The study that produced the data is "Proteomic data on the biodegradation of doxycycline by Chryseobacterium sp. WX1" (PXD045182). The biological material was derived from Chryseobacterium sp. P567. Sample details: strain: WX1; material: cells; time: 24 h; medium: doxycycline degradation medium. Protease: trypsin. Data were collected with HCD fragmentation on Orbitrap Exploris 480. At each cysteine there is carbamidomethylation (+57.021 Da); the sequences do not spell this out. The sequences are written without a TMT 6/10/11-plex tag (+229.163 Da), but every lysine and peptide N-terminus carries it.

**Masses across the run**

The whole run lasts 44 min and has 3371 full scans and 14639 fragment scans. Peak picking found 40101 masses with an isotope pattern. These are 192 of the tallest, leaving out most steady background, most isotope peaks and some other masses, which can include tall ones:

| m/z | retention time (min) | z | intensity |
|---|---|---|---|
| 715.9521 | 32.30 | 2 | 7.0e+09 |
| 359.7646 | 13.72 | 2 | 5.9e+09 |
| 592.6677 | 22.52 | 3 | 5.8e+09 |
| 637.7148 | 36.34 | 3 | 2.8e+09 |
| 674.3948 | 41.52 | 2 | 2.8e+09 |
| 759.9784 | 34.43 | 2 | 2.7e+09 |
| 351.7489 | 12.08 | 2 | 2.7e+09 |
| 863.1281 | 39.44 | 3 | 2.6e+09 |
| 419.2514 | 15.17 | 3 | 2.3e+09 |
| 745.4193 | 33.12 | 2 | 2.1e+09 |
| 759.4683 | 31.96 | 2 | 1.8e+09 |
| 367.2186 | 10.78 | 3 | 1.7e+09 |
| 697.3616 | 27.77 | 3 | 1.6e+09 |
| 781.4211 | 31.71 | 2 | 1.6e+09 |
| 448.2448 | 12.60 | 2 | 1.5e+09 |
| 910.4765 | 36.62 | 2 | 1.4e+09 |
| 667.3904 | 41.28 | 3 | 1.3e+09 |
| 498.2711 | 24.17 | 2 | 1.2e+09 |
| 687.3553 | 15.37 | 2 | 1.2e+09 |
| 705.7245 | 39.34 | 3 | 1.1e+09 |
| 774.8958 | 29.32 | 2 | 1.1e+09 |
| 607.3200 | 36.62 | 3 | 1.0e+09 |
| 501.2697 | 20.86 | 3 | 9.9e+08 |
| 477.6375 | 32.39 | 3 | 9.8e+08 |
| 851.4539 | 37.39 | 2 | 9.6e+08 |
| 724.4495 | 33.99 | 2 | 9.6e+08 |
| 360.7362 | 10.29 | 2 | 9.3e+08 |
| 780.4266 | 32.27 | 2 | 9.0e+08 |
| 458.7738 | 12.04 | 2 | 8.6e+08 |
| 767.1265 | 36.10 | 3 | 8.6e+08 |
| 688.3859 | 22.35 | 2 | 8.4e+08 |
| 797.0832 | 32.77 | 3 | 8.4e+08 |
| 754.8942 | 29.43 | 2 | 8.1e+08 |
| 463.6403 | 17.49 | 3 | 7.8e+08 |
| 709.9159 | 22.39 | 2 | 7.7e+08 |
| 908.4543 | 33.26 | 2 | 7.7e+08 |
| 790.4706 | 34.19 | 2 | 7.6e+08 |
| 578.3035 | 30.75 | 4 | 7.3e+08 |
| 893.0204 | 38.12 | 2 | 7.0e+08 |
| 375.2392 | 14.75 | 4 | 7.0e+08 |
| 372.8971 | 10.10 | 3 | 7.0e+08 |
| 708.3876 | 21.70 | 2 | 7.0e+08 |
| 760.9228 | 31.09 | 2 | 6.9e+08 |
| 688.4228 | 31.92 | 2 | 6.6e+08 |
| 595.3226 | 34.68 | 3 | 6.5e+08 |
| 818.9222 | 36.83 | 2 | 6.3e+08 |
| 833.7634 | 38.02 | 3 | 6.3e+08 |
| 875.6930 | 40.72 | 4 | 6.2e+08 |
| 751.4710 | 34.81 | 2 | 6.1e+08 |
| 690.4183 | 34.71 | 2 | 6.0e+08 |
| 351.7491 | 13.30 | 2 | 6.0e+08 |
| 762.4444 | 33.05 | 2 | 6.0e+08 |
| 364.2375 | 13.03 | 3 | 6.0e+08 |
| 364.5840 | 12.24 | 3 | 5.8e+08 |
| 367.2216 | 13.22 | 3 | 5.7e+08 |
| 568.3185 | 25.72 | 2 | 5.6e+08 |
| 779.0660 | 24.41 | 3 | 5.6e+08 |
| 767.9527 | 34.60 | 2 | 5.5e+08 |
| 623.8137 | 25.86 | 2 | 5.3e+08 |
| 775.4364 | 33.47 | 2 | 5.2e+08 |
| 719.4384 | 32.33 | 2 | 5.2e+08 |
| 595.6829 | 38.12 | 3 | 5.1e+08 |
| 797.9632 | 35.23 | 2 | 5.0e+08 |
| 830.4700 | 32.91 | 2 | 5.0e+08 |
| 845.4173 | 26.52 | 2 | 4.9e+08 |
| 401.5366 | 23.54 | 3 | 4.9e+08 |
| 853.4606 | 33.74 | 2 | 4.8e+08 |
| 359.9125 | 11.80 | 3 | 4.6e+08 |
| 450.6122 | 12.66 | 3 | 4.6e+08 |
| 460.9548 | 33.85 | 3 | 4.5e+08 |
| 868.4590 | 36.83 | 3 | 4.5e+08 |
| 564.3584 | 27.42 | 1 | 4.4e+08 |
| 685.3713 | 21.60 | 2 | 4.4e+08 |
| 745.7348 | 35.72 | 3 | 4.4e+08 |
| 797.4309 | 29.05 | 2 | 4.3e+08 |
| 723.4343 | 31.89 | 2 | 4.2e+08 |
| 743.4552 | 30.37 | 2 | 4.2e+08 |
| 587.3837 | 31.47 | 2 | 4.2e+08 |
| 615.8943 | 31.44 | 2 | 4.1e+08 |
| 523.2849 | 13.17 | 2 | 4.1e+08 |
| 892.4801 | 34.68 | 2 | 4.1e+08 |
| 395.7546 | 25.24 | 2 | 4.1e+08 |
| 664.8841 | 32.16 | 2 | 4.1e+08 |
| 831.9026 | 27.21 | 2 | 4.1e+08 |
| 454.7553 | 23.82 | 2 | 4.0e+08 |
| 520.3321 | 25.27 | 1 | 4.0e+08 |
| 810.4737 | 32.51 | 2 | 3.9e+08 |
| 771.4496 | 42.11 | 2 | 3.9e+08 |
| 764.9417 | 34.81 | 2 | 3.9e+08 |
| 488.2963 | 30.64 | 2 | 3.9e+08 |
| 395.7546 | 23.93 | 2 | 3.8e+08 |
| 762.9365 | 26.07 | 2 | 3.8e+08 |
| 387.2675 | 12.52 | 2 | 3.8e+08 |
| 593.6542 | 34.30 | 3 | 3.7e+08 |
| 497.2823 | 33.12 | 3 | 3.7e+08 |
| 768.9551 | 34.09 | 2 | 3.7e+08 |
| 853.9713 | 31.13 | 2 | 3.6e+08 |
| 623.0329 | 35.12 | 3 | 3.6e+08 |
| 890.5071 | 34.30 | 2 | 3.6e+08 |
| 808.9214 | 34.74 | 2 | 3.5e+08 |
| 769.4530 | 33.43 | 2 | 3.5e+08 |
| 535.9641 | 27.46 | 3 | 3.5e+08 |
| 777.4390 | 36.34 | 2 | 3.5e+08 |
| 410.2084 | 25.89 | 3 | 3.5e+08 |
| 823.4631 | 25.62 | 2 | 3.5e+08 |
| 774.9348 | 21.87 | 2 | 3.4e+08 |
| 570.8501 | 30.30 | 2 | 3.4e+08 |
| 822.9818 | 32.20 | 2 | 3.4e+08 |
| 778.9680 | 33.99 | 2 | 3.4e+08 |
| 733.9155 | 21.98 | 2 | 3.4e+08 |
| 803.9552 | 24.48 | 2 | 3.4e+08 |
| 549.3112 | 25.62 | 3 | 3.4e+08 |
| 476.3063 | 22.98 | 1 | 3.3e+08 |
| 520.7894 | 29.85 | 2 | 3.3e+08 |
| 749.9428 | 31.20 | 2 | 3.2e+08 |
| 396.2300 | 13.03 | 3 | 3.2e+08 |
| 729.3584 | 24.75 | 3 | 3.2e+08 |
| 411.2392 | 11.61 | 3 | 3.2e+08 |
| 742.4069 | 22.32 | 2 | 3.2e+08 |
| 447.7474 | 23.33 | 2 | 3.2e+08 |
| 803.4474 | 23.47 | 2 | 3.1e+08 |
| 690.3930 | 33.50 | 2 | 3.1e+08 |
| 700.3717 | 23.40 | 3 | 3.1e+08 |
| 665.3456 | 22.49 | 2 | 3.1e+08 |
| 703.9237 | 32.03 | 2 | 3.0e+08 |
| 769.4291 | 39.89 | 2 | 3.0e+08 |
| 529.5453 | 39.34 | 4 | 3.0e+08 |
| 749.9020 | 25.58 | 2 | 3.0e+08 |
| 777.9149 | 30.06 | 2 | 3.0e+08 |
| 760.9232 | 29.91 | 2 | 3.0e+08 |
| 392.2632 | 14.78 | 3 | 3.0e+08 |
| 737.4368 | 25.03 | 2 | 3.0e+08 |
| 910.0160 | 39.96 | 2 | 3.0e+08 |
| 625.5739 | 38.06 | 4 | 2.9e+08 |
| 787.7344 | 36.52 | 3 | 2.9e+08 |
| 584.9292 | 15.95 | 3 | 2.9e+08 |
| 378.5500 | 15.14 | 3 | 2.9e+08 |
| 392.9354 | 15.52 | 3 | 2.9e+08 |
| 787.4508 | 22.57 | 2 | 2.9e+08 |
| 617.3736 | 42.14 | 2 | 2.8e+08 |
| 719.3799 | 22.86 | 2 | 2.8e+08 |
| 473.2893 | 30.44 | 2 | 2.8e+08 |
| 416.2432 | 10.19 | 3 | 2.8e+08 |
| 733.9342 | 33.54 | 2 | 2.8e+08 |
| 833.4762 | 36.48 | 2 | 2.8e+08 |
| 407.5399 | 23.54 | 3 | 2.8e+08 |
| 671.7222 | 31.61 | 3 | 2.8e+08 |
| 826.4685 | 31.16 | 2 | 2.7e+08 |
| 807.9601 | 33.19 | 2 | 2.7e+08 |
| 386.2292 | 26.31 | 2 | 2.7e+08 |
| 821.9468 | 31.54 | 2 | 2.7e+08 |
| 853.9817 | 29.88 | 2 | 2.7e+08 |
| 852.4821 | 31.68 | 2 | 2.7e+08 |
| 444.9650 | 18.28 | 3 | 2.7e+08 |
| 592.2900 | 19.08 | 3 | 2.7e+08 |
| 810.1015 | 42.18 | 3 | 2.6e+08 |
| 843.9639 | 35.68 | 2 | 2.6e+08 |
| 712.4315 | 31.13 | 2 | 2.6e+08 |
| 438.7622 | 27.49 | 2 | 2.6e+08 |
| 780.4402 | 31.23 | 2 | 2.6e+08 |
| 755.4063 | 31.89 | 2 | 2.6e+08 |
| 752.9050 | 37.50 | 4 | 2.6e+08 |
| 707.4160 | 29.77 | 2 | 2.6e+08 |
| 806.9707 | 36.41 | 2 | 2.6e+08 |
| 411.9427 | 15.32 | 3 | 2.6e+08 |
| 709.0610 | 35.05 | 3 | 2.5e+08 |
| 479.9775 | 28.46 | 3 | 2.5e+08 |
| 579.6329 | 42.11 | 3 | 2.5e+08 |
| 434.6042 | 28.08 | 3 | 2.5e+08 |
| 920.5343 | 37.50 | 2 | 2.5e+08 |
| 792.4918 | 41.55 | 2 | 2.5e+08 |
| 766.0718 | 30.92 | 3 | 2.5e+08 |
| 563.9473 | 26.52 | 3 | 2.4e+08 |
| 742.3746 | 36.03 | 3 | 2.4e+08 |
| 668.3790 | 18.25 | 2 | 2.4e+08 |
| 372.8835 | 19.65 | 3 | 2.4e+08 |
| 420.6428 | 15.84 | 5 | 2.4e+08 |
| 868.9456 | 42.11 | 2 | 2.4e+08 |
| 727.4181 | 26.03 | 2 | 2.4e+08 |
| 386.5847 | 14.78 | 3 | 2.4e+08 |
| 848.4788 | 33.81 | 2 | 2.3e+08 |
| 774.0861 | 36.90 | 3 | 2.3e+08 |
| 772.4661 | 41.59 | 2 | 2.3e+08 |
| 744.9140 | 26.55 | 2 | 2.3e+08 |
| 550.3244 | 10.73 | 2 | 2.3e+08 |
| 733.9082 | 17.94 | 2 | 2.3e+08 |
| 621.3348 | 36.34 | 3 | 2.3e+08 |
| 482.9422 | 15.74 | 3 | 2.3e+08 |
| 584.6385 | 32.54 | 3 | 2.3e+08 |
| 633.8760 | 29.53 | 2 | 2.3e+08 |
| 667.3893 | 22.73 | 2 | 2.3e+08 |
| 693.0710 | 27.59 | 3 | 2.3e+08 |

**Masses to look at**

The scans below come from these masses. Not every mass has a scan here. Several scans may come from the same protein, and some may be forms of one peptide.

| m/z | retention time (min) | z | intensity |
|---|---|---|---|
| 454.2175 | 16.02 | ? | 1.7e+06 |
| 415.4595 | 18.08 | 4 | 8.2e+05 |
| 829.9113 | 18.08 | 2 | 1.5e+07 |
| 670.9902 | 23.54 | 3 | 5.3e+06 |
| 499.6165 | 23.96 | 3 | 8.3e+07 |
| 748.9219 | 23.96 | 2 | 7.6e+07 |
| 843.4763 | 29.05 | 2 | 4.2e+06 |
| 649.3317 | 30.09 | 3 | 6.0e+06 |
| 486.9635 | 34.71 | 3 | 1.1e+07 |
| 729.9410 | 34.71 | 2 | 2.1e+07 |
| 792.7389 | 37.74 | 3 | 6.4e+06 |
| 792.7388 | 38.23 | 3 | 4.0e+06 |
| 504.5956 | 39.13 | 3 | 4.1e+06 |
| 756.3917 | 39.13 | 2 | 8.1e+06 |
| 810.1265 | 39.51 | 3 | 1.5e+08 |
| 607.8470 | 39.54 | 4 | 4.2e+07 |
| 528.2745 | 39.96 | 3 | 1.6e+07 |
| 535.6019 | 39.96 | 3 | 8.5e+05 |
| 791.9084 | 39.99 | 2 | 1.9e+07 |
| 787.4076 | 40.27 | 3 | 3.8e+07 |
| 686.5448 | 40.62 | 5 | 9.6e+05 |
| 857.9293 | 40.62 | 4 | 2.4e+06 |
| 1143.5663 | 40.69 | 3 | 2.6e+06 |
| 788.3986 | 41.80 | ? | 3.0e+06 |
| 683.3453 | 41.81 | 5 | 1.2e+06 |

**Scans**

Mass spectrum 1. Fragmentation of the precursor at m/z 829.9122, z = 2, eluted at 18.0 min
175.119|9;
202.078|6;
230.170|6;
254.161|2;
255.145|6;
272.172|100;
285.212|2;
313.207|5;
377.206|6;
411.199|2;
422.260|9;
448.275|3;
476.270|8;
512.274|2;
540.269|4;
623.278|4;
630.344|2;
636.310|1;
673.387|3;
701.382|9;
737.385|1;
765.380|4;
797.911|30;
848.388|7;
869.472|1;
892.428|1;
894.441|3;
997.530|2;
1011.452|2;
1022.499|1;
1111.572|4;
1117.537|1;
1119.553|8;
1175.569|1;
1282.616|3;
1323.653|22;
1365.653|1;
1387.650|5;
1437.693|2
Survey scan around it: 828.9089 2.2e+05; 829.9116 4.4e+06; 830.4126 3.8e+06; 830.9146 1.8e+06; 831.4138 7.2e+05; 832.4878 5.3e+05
Assignment: M[+15.9949]YPGAPAQNPDPR
Assignment confidence: 99%
Fragment matches:
175.12,y1
230.17,cleaved tag
254.16,y2-H2O
255.15,y2-NH3
272.17,y2
377.21,b1
411.20,internal PAQN
476.27,b2-CH4SO
512.27,a2
540.27,b2
623.28,internal PAQNPD
630.34,b4-CH4SO
701.38,b5-CH4SO
737.39,a5
765.38,b5
797.91,p-CH4SO 2+
869.47,b7-CH4SO
894.44,y8
997.53,b8-CH4SO
1022.50,y10
1111.57,b9-CH4SO
1119.55,y11
1175.57,b9
1282.62,y12
1323.65,b11-CH4SO
1387.65,b11

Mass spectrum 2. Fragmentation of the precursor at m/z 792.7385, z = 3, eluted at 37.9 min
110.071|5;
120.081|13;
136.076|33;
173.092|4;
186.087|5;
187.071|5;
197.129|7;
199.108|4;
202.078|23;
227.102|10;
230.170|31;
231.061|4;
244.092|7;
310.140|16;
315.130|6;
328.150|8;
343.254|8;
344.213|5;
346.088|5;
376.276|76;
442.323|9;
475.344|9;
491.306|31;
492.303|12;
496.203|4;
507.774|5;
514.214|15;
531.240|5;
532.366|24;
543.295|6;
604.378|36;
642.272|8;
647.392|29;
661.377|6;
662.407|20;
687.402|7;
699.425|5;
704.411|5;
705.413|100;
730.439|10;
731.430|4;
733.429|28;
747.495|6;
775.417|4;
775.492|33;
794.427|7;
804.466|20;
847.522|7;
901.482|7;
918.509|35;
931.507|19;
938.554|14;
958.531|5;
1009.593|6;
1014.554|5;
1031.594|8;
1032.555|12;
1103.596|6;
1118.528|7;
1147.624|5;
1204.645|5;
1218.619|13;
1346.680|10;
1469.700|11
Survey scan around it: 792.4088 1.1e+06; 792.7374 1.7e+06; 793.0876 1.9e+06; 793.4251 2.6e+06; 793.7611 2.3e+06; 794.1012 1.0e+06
Assignment: IVYGLYADDDDLM[+15.9949]N[+0.9840]GVK
Assignment confidence: 90%
Fragment matches:
136.08,imm. Y
230.17,cleaved tag
343.25,b1
346.09,internal DDD
376.28,y1
442.32,b2
475.34,y2
532.37,y3
647.39,y4
662.41,b4
747.50,a5
775.49,b5
794.43,y5
938.55,b6
1009.59,b7
1469.70,b11

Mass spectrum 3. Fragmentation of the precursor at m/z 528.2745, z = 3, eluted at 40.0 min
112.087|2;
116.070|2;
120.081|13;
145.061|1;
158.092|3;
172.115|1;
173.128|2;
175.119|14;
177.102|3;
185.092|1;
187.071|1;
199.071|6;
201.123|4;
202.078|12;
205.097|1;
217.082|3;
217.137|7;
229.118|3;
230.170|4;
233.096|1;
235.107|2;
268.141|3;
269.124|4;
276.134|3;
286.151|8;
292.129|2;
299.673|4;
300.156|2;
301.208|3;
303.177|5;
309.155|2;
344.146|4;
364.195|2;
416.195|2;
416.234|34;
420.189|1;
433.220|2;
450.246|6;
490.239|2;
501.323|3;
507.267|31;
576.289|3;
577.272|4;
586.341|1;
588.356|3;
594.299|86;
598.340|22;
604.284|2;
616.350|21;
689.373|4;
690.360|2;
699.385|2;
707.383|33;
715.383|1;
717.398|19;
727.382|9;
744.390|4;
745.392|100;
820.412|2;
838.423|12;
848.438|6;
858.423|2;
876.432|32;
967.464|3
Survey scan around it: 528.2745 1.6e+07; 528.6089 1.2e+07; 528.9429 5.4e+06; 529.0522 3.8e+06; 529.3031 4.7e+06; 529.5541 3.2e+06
Assignment: ADISEMLSGFQR
Assignment confidence: 99%
Fragment matches:
112.09,imm. R-NH3
120.08,imm. F
145.06,internal SG
158.09,y1-NH3
173.13,internal IS-CO
175.12,y1
177.10,internal GF-CO
199.07,internal SE-H2O
201.12,internal IS
205.10,internal GF
217.08,internal SE
229.12,internal DI
230.17,cleaved tag
276.13,internal FQ
286.15,y2-NH3
292.13,internal SGF
301.21,b1
303.18,y2
416.23,b2
420.19,internal SGFQ
433.22,y3-NH3
450.25,y3
490.24,y4-NH3
501.32,a3
507.27,y4
576.29,y5-H2O
577.27,y5-NH3
588.36,a4
594.30,y5
598.34,b4-H2O
616.35,b4
689.37,y6-H2O
690.36,y6-NH3
707.38,y6
717.40,a5
727.38,b5-H2O
745.39,b5
820.41,y7-H2O
838.42,y7
848.44,a6
858.42,b6-H2O
876.43,b6
967.46,y8

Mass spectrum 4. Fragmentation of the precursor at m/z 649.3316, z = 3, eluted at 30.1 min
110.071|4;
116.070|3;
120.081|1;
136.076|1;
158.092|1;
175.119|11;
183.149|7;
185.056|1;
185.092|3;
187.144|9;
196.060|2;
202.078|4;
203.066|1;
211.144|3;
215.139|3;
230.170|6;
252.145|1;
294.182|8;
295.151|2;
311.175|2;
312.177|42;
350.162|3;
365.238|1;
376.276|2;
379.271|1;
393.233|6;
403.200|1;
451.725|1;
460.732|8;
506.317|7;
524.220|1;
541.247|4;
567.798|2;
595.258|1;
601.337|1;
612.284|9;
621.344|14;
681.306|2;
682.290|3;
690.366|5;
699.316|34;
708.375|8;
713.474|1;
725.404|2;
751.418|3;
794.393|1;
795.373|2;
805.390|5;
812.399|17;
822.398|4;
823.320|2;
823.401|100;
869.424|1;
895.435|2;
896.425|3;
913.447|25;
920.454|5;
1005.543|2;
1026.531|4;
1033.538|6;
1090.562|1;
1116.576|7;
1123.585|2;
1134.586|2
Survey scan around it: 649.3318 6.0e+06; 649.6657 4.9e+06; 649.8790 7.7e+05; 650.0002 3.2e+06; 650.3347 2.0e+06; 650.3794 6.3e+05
Assignment: YLDSDPLTISANDHR
Assignment confidence: 99%
Fragment matches:
110.07,imm. H
136.08,imm. Y
158.09,y1-NH3
175.12,y1
183.15,internal PL-CO
185.06,internal DS-H2O
187.14,internal LT-CO
203.07,internal DS
211.14,internal PL
215.14,internal LT
230.17,cleaved tag
295.15,y2-NH3
312.18,y2
350.16,y6 2+
365.24,a1
393.23,b1
506.32,b2
524.22,y4-NH3
541.25,y4
595.26,y5-NH3
612.28,y5
621.34,b3
681.31,y6-H2O
682.29,y6-NH3
690.37,b4-H2O
699.32,y6
708.38,b4
794.39,y7-H2O
795.37,y7-NH3
805.39,b5-H2O
812.40,y7
823.40,b5
895.44,y8-H2O
896.43,y8-NH3
913.45,y8
920.45,b6
1005.54,a7
1026.53,y9
1033.54,b7
1116.58,b8-H2O
1123.59,y10
1134.59,b8

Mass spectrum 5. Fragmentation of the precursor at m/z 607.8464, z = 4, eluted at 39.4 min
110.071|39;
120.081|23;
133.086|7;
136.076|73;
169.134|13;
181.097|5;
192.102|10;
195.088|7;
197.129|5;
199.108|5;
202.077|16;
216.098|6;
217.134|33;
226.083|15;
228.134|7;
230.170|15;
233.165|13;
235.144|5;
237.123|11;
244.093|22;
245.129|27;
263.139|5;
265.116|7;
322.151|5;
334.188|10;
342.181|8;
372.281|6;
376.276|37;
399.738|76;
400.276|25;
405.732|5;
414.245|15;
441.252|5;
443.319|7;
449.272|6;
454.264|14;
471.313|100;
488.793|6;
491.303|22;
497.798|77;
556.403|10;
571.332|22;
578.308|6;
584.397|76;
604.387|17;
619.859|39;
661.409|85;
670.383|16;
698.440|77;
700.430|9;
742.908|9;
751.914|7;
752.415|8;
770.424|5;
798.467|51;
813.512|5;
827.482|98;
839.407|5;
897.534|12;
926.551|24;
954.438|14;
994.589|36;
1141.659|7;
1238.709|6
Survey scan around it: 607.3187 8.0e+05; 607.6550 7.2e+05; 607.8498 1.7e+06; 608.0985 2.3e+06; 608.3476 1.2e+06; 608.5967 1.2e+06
Assignment: GIAINEVYTPFPVHGLDK
Assignment confidence: 99%
Fragment matches:
110.07,imm. H
120.08,imm. F
136.08,imm. Y
169.13,internal PV-CO
181.10,internal TP-H2O
195.09,internal HG
197.13,internal PV
199.11,internal TP
216.10,internal NE-CO
217.13,internal PF-CO
226.08,internal NE-H2O
228.13,internal IN
230.17,cleaved tag
235.14,internal VY-CO
244.09,internal NE
245.13,internal PF
263.14,internal VY
334.19,internal PVH
342.18,internal PFP
372.28,a2
376.28,y1
399.74,y5 2+
400.28,b2
441.25,internal PFPV
443.32,a3
449.27,y6 2+
471.31,b3
488.79,y7-H2O 2+
491.30,y2
497.80,y7 2+
556.40,a4
571.33,y8 2+
578.31,internal PFPVH
584.40,b4
604.39,y3
619.86,y9 2+
661.41,y4
670.38,y10 2+
698.44,b5
742.91,y11-H2O 2+
751.91,y11 2+
752.42,y11 2+ iso1
798.47,y5
827.48,b6
897.53,y6
926.55,b7
994.59,y7
1141.66,y8
1238.71,y9

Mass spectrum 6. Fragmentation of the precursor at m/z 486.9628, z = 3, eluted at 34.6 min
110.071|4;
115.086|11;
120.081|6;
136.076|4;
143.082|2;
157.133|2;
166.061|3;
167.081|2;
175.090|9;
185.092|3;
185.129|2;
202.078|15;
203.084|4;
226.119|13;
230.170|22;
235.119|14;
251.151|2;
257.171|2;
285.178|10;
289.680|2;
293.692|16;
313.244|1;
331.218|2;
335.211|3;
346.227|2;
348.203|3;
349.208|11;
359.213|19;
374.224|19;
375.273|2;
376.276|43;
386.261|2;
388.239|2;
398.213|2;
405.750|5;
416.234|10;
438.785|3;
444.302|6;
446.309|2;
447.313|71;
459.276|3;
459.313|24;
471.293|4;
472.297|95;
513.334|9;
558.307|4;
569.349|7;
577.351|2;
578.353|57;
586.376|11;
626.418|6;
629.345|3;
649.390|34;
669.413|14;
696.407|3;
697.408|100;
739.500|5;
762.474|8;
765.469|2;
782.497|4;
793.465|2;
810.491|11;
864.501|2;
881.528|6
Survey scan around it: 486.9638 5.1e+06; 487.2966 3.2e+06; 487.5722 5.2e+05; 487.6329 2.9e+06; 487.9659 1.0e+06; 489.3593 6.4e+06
Assignment: ELPQLAMAK
Assignment confidence: 99%
Fragment matches:
157.13,internal LA-CO
175.09,internal AM-CO
185.13,internal LA
203.08,internal AM
226.12,internal PQ
230.17,cleaved tag
289.68,y3 2+
331.22,a1
359.21,b1
376.28,y1
444.30,a2
447.31,y2
472.30,b2
569.35,b3
578.35,y3
649.39,y4
669.41,a4
697.41,b4
762.47,y5
782.50,a5
793.47,b5-NH3
810.49,b5
864.50,b6-NH3
881.53,b6

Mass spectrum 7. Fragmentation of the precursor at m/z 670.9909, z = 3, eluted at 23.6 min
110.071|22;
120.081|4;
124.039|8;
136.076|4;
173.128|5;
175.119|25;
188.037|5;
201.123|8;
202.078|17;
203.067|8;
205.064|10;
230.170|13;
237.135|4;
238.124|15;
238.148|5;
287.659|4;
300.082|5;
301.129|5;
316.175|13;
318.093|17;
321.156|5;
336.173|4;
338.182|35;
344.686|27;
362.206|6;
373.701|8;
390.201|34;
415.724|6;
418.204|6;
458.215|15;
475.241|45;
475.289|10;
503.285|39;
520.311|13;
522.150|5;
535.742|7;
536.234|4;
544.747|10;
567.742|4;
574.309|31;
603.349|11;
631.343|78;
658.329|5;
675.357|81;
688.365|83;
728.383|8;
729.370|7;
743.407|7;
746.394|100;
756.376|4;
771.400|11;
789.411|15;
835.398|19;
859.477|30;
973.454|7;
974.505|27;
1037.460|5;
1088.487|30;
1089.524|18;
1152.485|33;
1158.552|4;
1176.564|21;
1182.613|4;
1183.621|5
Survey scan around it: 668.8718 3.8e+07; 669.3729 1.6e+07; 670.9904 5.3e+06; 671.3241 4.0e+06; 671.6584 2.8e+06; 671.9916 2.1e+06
Assignment: CLQGM[+15.9949]SDDLATVHYR
Assignment confidence: 99%
Fragment matches:
110.07,imm. H
136.08,imm. Y
173.13,internal TV-CO
175.12,y1
201.12,internal TV
203.07,internal SD
205.06,internal GM[+15.9949]
230.17,cleaved tag
237.14,internal VH
238.12,y3 2+
287.66,y4 2+
300.08,internal SDD-H2O
301.13,internal HY
318.09,internal SDD
321.16,y2-NH3
338.18,y2
362.21,a1
373.70,y6 2+
390.20,b1
458.22,y3-NH3
475.24,y3
475.29,a2
503.29,b2
574.31,y4
603.35,a3
631.34,b3
658.33,y5-NH3
675.36,y5
688.37,b4
728.38,y6-H2O
729.37,y6-NH3
746.39,y6
771.40,b5-CH4SO
835.40,b5
859.48,y7
974.51,y8
1037.46,b7
1088.49,b8-CH4SO
1089.52,y9
1152.49,b8
1158.55,y10-H2O
1176.56,y10

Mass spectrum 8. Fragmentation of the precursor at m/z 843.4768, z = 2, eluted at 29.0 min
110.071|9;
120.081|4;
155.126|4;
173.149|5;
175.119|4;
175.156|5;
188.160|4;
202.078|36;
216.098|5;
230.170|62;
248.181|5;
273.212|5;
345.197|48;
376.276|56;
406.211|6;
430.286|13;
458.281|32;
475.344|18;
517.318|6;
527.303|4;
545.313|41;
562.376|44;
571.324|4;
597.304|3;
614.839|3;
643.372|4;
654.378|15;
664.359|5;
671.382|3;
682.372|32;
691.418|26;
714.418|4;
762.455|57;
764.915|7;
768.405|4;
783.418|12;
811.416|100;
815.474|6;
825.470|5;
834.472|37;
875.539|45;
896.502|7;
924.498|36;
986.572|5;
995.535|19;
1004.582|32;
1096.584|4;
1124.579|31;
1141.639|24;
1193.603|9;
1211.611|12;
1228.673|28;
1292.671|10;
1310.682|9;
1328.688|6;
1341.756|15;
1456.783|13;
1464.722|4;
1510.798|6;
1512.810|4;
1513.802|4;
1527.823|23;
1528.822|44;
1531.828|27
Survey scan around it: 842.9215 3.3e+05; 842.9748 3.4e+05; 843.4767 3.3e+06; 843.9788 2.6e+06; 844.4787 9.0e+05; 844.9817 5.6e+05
Assignment: DLSHEIAESVK
Assignment confidence: 99%
Fragment matches:
110.07,imm. H
230.17,cleaved tag
345.20,b1
376.28,y1
406.21,b5 2+
430.29,a2
458.28,b2
475.34,y2
517.32,a3
527.30,b3-H2O
545.31,b3
562.38,y3
571.32,y8 2+
597.30,b9-H2O 2+
614.84,y9 2+
654.38,a4
664.36,b4-H2O
671.38,y10 2+
682.37,b4
691.42,y4
762.46,y5
783.42,a5
811.42,b5
834.47,p-H2O 2+
875.54,y6
896.50,a6
924.50,b6
986.57,y7-H2O
995.54,b7
1004.58,y7
1096.58,a8
1124.58,b8
1141.64,y8
1193.60,b9-H2O
1211.61,b9
1228.67,y9
1292.67,b10-H2O
1310.68,b10
1341.76,y10

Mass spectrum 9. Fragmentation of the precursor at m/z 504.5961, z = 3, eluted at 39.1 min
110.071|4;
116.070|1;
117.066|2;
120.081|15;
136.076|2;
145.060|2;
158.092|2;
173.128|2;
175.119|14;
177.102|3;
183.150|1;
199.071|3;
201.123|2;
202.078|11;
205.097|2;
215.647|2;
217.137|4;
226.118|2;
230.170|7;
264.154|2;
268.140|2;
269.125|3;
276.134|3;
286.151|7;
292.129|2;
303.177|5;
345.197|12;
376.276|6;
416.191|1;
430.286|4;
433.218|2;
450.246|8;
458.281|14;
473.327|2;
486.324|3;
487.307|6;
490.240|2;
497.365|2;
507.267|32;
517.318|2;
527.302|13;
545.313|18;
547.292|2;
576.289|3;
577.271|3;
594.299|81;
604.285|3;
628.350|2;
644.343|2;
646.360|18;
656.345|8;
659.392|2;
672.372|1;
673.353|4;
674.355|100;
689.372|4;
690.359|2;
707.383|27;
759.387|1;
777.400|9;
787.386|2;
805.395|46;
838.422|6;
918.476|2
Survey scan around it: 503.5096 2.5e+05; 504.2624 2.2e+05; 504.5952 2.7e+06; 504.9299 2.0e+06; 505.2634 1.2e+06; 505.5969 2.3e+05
Relative to scan 3, this peptide measures about 71.04 Da lighter. Recurring here: scan 3's y1, y2, y3, y4, y5, y6 and y7. Shifted by that mass: scan 3's b2 to 345.20 (b1 here), b4 to 545.31 (b3 here), b5 to 674.36 (b4 here), b6 to 805.40 (b5 here).
Assignment: DISEMLSGFQR
Assignment confidence: 99%
Fragment matches:
117.07,internal SG-CO
120.08,imm. F
145.06,internal SG
158.09,y1-NH3
173.13,internal IS-CO
175.12,y1
177.10,internal GF-CO
201.12,internal IS
205.10,internal GF
230.17,cleaved tag
276.13,internal FQ
286.15,y2-NH3
292.13,internal SGF
303.18,y2
345.20,b1
430.29,a2
433.22,y3-NH3
450.25,y3
458.28,b2
490.24,y4-NH3
507.27,y4
517.32,a3
527.30,b3-H2O
545.31,b3
576.29,y5-H2O
577.27,y5-NH3
594.30,y5
646.36,a4
656.35,b4-H2O
674.36,b4
689.37,y6-H2O
690.36,y6-NH3
707.38,y6
777.40,a5
787.39,b5-H2O
805.40,b5
838.42,y7
918.48,b6

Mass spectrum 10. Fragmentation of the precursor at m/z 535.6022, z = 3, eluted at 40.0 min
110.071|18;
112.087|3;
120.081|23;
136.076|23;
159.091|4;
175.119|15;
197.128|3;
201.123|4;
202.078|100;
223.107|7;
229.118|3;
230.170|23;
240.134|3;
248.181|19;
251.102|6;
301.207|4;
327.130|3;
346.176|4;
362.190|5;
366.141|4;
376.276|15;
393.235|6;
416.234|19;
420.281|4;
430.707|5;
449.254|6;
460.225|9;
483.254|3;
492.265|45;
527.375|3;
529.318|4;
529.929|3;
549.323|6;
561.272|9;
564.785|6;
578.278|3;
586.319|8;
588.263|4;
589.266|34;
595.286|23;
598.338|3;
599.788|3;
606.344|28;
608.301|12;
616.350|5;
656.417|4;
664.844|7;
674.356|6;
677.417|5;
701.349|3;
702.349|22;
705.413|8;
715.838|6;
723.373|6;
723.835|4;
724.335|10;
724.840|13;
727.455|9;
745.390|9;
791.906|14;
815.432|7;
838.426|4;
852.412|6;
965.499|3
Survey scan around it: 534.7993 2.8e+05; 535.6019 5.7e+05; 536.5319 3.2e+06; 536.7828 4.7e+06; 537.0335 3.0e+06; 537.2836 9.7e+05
Assignment: ADISEMLSGFQR and a sodium ion in place of a proton (+21.982 Da), position not fixed by the fragments
Assignment confidence: 50%
Other contenders: another sequence or form - 50%
Fragment matches:
112.09,imm. R-NH3
120.08,imm. F
175.12,y1
230.17,cleaved tag
301.21,b1
416.23,b2
529.32,b3
529.93,p-NH3 3+
595.29,y10 2+
598.34,b4-H2O
616.35,b4
838.43,y7

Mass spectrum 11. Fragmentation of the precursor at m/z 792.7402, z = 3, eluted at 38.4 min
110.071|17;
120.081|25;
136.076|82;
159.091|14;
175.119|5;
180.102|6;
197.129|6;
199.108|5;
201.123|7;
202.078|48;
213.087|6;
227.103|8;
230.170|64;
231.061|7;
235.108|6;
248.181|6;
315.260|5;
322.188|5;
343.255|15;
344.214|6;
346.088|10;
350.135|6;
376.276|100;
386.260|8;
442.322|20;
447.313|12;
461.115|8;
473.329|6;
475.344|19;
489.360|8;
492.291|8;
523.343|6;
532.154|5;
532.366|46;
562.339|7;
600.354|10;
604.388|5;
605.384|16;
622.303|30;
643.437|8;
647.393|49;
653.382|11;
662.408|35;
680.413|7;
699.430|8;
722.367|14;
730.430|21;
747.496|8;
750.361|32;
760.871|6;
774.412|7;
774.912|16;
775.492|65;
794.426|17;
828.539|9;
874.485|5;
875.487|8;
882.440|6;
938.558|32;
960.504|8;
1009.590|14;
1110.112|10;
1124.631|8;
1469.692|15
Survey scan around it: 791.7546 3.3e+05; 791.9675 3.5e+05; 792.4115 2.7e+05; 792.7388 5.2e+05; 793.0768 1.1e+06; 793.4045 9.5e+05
The same precursor as scan 2. Recurring here: that scan's b6, b7, b11, y1, y2, y3, y4 and y5.
Assignment: IVYGLYADDDDLM[+15.9949]N[+0.9840]GVK
Assignment confidence: 90%
Fragment matches:
136.08,imm. Y
230.17,cleaved tag
231.06,internal DD
235.11,internal YA
315.26,a1
343.26,b1
346.09,internal DDD
350.14,internal YAD
376.28,y1
442.32,b2
461.12,internal DDDD
475.34,y2
532.37,y3
605.38,b3
647.39,y4
662.41,b4
730.43,y5-CH4SO
747.50,a5
775.49,b5
794.43,y5
938.56,b6
1009.59,b7
1469.69,b11

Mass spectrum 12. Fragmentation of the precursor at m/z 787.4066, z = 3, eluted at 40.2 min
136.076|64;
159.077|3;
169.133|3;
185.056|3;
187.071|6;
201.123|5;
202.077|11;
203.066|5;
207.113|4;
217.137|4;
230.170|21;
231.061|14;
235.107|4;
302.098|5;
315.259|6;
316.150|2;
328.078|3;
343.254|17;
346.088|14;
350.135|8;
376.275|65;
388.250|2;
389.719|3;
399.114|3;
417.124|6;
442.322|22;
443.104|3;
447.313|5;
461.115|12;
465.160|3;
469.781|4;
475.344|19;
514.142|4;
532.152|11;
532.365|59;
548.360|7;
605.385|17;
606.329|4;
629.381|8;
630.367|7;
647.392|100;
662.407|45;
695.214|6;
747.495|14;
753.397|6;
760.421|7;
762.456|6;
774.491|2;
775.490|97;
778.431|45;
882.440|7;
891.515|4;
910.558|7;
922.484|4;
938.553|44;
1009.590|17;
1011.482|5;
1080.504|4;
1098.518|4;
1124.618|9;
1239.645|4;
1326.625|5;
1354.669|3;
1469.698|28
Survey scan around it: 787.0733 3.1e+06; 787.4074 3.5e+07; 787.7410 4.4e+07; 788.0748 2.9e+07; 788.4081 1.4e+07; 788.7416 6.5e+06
Compared with scan 2, the neutral mass is about 16.00 Da lighter. The peaks in common include scan 2's b5, b6, b7, b11, y1, y2, y3 and y4. Shifted by that mass: that scan's y5 to 778.43.
Assignment: IVYGLYADDDDLMN[+0.9840]GVK
Assignment confidence: 99%
Fragment matches:
136.08,imm. Y
159.08,internal AD-CO
187.07,internal AD
203.07,internal DD-CO
207.11,internal YA-CO
230.17,cleaved tag
231.06,internal DD
235.11,internal YA
302.10,internal ADD
315.26,a1
343.25,b1
346.09,internal DDD
350.14,internal YAD
376.28,y1
389.72,y5 2+
417.12,internal ADDD
442.32,b2
461.12,internal DDDD
465.16,internal YADD
475.34,y2
532.37,y3
605.39,b3
629.38,y4-H2O
630.37,y4-NH3
647.39,y4
662.41,b4
747.50,a5
775.49,b5
778.43,y5
891.52,y6
910.56,a6
938.55,b6
1009.59,b7
1124.62,b8
1239.65,b9
1354.67,b10
1469.70,b11

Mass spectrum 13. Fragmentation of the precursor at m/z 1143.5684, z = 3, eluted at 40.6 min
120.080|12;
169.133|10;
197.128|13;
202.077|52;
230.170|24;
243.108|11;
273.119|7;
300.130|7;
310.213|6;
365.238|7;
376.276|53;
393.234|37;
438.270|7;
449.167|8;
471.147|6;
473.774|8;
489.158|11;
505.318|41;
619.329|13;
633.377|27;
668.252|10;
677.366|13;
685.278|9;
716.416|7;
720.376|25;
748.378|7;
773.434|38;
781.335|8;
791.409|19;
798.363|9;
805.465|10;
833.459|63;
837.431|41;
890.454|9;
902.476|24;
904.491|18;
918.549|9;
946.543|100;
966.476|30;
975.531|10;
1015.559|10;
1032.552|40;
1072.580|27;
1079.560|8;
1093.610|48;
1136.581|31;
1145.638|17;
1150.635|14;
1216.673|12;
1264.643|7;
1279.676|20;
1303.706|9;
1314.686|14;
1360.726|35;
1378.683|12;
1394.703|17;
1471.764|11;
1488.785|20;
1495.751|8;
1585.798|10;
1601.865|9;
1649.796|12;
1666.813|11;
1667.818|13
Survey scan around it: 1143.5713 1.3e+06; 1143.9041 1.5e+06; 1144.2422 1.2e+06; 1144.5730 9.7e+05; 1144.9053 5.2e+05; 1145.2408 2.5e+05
Assignment: YPETLIFGEDTGNIGDVNQGLEGM[+15.9949]QEK
Assignment confidence: 99%
Fragment matches:
120.08,imm. F
230.17,cleaved tag
243.11,internal NQ
273.12,internal TGN
300.13,internal NQG
365.24,a1
376.28,y1
393.23,b1
449.17,internal FGED
505.32,y2
619.33,b3
633.38,y3
716.42,y4-CH4SO
720.38,b4
773.43,y5-CH4SO
805.47,a5
833.46,b5
837.43,y5
902.48,y6-CH4SO
918.55,a6
946.54,b6
966.48,y6
1015.56,y7-CH4SO
1072.58,y8-CH4SO
1079.56,y7
1093.61,b7
1136.58,y8
1150.64,b8
1264.64,y9
1279.68,b9
1314.69,y10-CH4SO
1378.68,y10
1394.70,b10
1495.75,b11
1585.80,y13-CH4SO
1649.80,y13
1666.81,b13
1667.82,b13 iso1

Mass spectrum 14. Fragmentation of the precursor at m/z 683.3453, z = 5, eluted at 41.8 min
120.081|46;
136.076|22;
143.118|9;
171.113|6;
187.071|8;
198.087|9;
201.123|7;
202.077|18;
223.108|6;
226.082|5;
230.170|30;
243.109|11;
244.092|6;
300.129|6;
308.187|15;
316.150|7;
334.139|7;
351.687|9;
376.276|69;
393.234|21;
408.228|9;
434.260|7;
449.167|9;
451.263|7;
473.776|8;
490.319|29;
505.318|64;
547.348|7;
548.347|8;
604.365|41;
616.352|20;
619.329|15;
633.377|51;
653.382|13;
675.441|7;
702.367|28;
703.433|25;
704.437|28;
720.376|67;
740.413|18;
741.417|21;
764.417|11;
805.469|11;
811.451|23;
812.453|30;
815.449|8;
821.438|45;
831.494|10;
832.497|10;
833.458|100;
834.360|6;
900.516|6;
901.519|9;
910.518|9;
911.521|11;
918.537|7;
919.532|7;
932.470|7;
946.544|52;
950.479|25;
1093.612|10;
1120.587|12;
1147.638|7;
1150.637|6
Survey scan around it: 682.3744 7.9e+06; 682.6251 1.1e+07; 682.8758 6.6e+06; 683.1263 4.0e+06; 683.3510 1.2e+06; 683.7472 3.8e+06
Compared with scan 13, the neutral mass is about 15.99 Da lighter. The peaks in common include that scan's b4, b5, b6, b7, b8, y1, y2 and y3. Shifted by that mass: that scan's y5 to 821.44, y6 to 950.48, y8 to 1120.59.
Assignment: YPETLIFGEDTGNIGDVNQGLEGMQEK
Assignment confidence: 99%
Fragment matches:
120.08,imm. F
136.08,imm. Y
143.12,internal IG-CO
171.11,internal IG
187.07,internal GE
230.17,cleaved tag
243.11,internal NQ
300.13,internal NQG
308.19,y3-H2O 2+
334.14,internal FGE
376.28,y1
393.23,b1
449.17,internal FGED
505.32,y2
616.35,y3-NH3
619.33,b3
633.38,y3
702.37,b4-H2O
720.38,b4
764.42,y4
805.47,a5
815.45,b5-H2O
821.44,y5
833.46,b5
932.47,y6-H2O
946.54,b6
950.48,y6
1093.61,b7
1120.59,y8
1150.64,b8

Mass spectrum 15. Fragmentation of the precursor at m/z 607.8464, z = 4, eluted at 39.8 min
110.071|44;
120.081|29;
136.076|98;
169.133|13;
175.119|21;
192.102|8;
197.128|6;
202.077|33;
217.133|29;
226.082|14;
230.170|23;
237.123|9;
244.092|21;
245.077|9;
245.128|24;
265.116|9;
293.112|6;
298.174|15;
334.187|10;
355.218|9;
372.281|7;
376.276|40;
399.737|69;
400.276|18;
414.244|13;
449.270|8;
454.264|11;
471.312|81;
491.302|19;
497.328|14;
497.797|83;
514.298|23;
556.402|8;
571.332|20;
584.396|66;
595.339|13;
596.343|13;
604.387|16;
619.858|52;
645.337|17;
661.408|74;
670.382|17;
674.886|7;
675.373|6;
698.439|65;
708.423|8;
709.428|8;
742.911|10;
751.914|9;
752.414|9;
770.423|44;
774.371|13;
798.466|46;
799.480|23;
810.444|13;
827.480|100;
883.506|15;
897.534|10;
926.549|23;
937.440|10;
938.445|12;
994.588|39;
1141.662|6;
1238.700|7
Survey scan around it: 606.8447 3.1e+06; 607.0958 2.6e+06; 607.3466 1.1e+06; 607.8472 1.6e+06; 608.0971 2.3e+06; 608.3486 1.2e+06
Same precursor as scan 5 and at about the same time. Recurring here: that scan's y7, y7 2+, y8, y8 2+, y9, y9 2+, y10 2+ and y11 2+.
Assignment: GIAINEVYTPFPVHGLDK
Assignment confidence: 99%
Fragment matches:
110.07,imm. H
120.08,imm. F
136.08,imm. Y
169.13,internal PV-CO
197.13,internal PV
217.13,internal PF-CO
226.08,internal NE-H2O
230.17,cleaved tag
237.12,internal YT-CO
244.09,internal NE
245.13,internal PF
265.12,internal YT
334.19,internal PVH
372.28,a2
376.28,y1
399.74,y5 2+
400.28,b2
449.27,y6 2+
471.31,b3
491.30,y2
497.80,y7 2+
556.40,a4
571.33,y8 2+
584.40,b4
604.39,y3
619.86,y9 2+
661.41,y4
670.38,y10 2+
698.44,b5
742.91,y11-H2O 2+
751.91,y11 2+
752.41,y11 2+ iso1
798.47,y5
827.48,b6
897.53,y6
926.55,b7
994.59,y7
1141.66,y8
1238.70,y9

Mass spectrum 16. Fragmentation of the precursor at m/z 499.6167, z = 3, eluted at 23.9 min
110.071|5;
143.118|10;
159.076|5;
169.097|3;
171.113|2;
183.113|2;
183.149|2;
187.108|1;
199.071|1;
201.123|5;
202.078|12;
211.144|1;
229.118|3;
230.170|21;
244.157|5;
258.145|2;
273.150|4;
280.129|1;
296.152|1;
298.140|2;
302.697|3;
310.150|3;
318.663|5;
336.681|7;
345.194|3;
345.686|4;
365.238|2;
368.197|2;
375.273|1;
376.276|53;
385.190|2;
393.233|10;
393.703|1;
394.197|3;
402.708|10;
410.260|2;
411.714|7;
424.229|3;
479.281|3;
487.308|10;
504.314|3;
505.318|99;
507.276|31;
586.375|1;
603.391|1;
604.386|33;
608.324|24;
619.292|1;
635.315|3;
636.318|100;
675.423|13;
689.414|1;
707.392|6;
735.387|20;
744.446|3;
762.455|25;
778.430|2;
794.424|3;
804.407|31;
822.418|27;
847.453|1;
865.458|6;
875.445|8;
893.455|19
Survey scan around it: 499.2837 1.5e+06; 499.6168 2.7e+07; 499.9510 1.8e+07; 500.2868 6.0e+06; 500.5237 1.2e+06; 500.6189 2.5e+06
Assignment: YNEVSAVEK
Assignment confidence: 99%
Fragment matches:
143.12,internal AV-CO
159.08,internal SA
169.10,internal VS-H2O
171.11,internal AV
187.11,internal VS
201.12,internal EV-CO
229.12,internal EV
230.17,cleaved tag
244.16,y2-H2O 2+
258.15,internal VSA
302.70,y3 2+
365.24,a1
376.28,y1
393.23,b1
479.28,a2
487.31,y2-H2O
505.32,y2
507.28,b2
586.38,y3-H2O
604.39,y3
608.32,a3
619.29,b3-NH3
636.32,b3
675.42,y4
707.39,a4
735.39,b4
744.45,y5-H2O
762.46,y5
794.42,a5
804.41,b5-H2O
822.42,b5
865.46,a6
875.45,b6-H2O
893.46,b6

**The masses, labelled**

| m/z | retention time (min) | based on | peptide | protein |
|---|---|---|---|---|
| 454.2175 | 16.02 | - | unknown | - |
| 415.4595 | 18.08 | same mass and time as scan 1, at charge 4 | M[+15.9949]YPGAPAQNPDPR | DUF3341 domain-containing protein (A0A1Z3W6S6) |
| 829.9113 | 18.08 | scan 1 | M[+15.9949]YPGAPAQNPDPR | DUF3341 domain-containing protein (A0A1Z3W6S6) |
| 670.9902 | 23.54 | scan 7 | CLQGM[+15.9949]SDDLATVHYR | Transketolase (A0A411DMD5) |
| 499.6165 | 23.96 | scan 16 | YNEVSAVEK | Transketolase (A0A411DMD5) |
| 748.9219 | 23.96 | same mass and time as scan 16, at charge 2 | YNEVSAVEK | Transketolase (A0A411DMD5) |
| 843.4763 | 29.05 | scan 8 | DLSHEIAESVK | Transketolase (A0A411DMD5) |
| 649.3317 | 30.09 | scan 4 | YLDSDPLTISANDHR | Transketolase (A0A411DMD5) |
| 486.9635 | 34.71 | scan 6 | ELPQLAMAK | Transketolase (A0A411DMD5) |
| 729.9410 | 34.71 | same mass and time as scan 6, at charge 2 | ELPQLAMAK | Transketolase (A0A411DMD5) |
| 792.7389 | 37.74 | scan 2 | IVYGLYADDDDLM[+15.9949]N[+0.9840]GVK | DUF3341 domain-containing protein (A0A1Z3W6S6) |
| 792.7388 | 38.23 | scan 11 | IVYGLYADDDDLM[+15.9949]N[+0.9840]GVK | DUF3341 domain-containing protein (A0A1Z3W6S6) |
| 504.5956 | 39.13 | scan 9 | DISEMLSGFQR | Transketolase (A0A411DMD5) |
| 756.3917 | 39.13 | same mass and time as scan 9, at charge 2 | DISEMLSGFQR | Transketolase (A0A411DMD5) |
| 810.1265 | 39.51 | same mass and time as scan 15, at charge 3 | GIAINEVYTPFPVHGLDK | DUF3341 domain-containing protein (A0A1Z3W6S6) |
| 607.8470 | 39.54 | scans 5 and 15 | GIAINEVYTPFPVHGLDK | DUF3341 domain-containing protein (A0A1Z3W6S6) |
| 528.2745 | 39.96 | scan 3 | ADISEMLSGFQR | Transketolase (A0A411DMD5) |
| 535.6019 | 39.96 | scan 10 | ADISEMLSGFQR and a sodium ion in place of a proton (+21.982 Da), position not fixed by the fragments (only a guess) | Transketolase (A0A411DMD5), if the peptide is right |
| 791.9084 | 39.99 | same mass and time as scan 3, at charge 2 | ADISEMLSGFQR | Transketolase (A0A411DMD5) |
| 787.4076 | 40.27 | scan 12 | IVYGLYADDDDLMN[+0.9840]GVK | DUF3341 domain-containing protein (A0A1Z3W6S6) |
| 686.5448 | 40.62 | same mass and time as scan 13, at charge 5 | YPETLIFGEDTGNIGDVNQGLEGM[+15.9949]QEK | Transketolase (A0A411DMD5) |
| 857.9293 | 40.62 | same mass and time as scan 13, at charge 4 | YPETLIFGEDTGNIGDVNQGLEGM[+15.9949]QEK | Transketolase (A0A411DMD5) |
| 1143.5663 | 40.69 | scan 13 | YPETLIFGEDTGNIGDVNQGLEGM[+15.9949]QEK | Transketolase (A0A411DMD5) |
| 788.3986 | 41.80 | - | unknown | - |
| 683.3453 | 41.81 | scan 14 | YPETLIFGEDTGNIGDVNQGLEGMQEK | Transketolase (A0A411DMD5) |

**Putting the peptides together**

- Scans 1, 2, 5, 11, 12 and 15: 3 peptides of DUF3341 domain-containing protein (EG352_15720, A0A1Z3W6S6, Chryseobacterium indologenes). These scans cover residues 6-22, 28-45 and 126-138 of its 173 residues.
- Scans 3, 4, 6, 7, 8, 9, 13, 14 and 16: 8 peptides of Transketolase (EU348_10100, A0A411DMD5, Chryseobacterium indologenes). These scans cover residues 56-64, 231-242, 436-444, 493-519, 562-576, 715-725 and 758-772 of its 810 residues. Scan 10 may belong here too.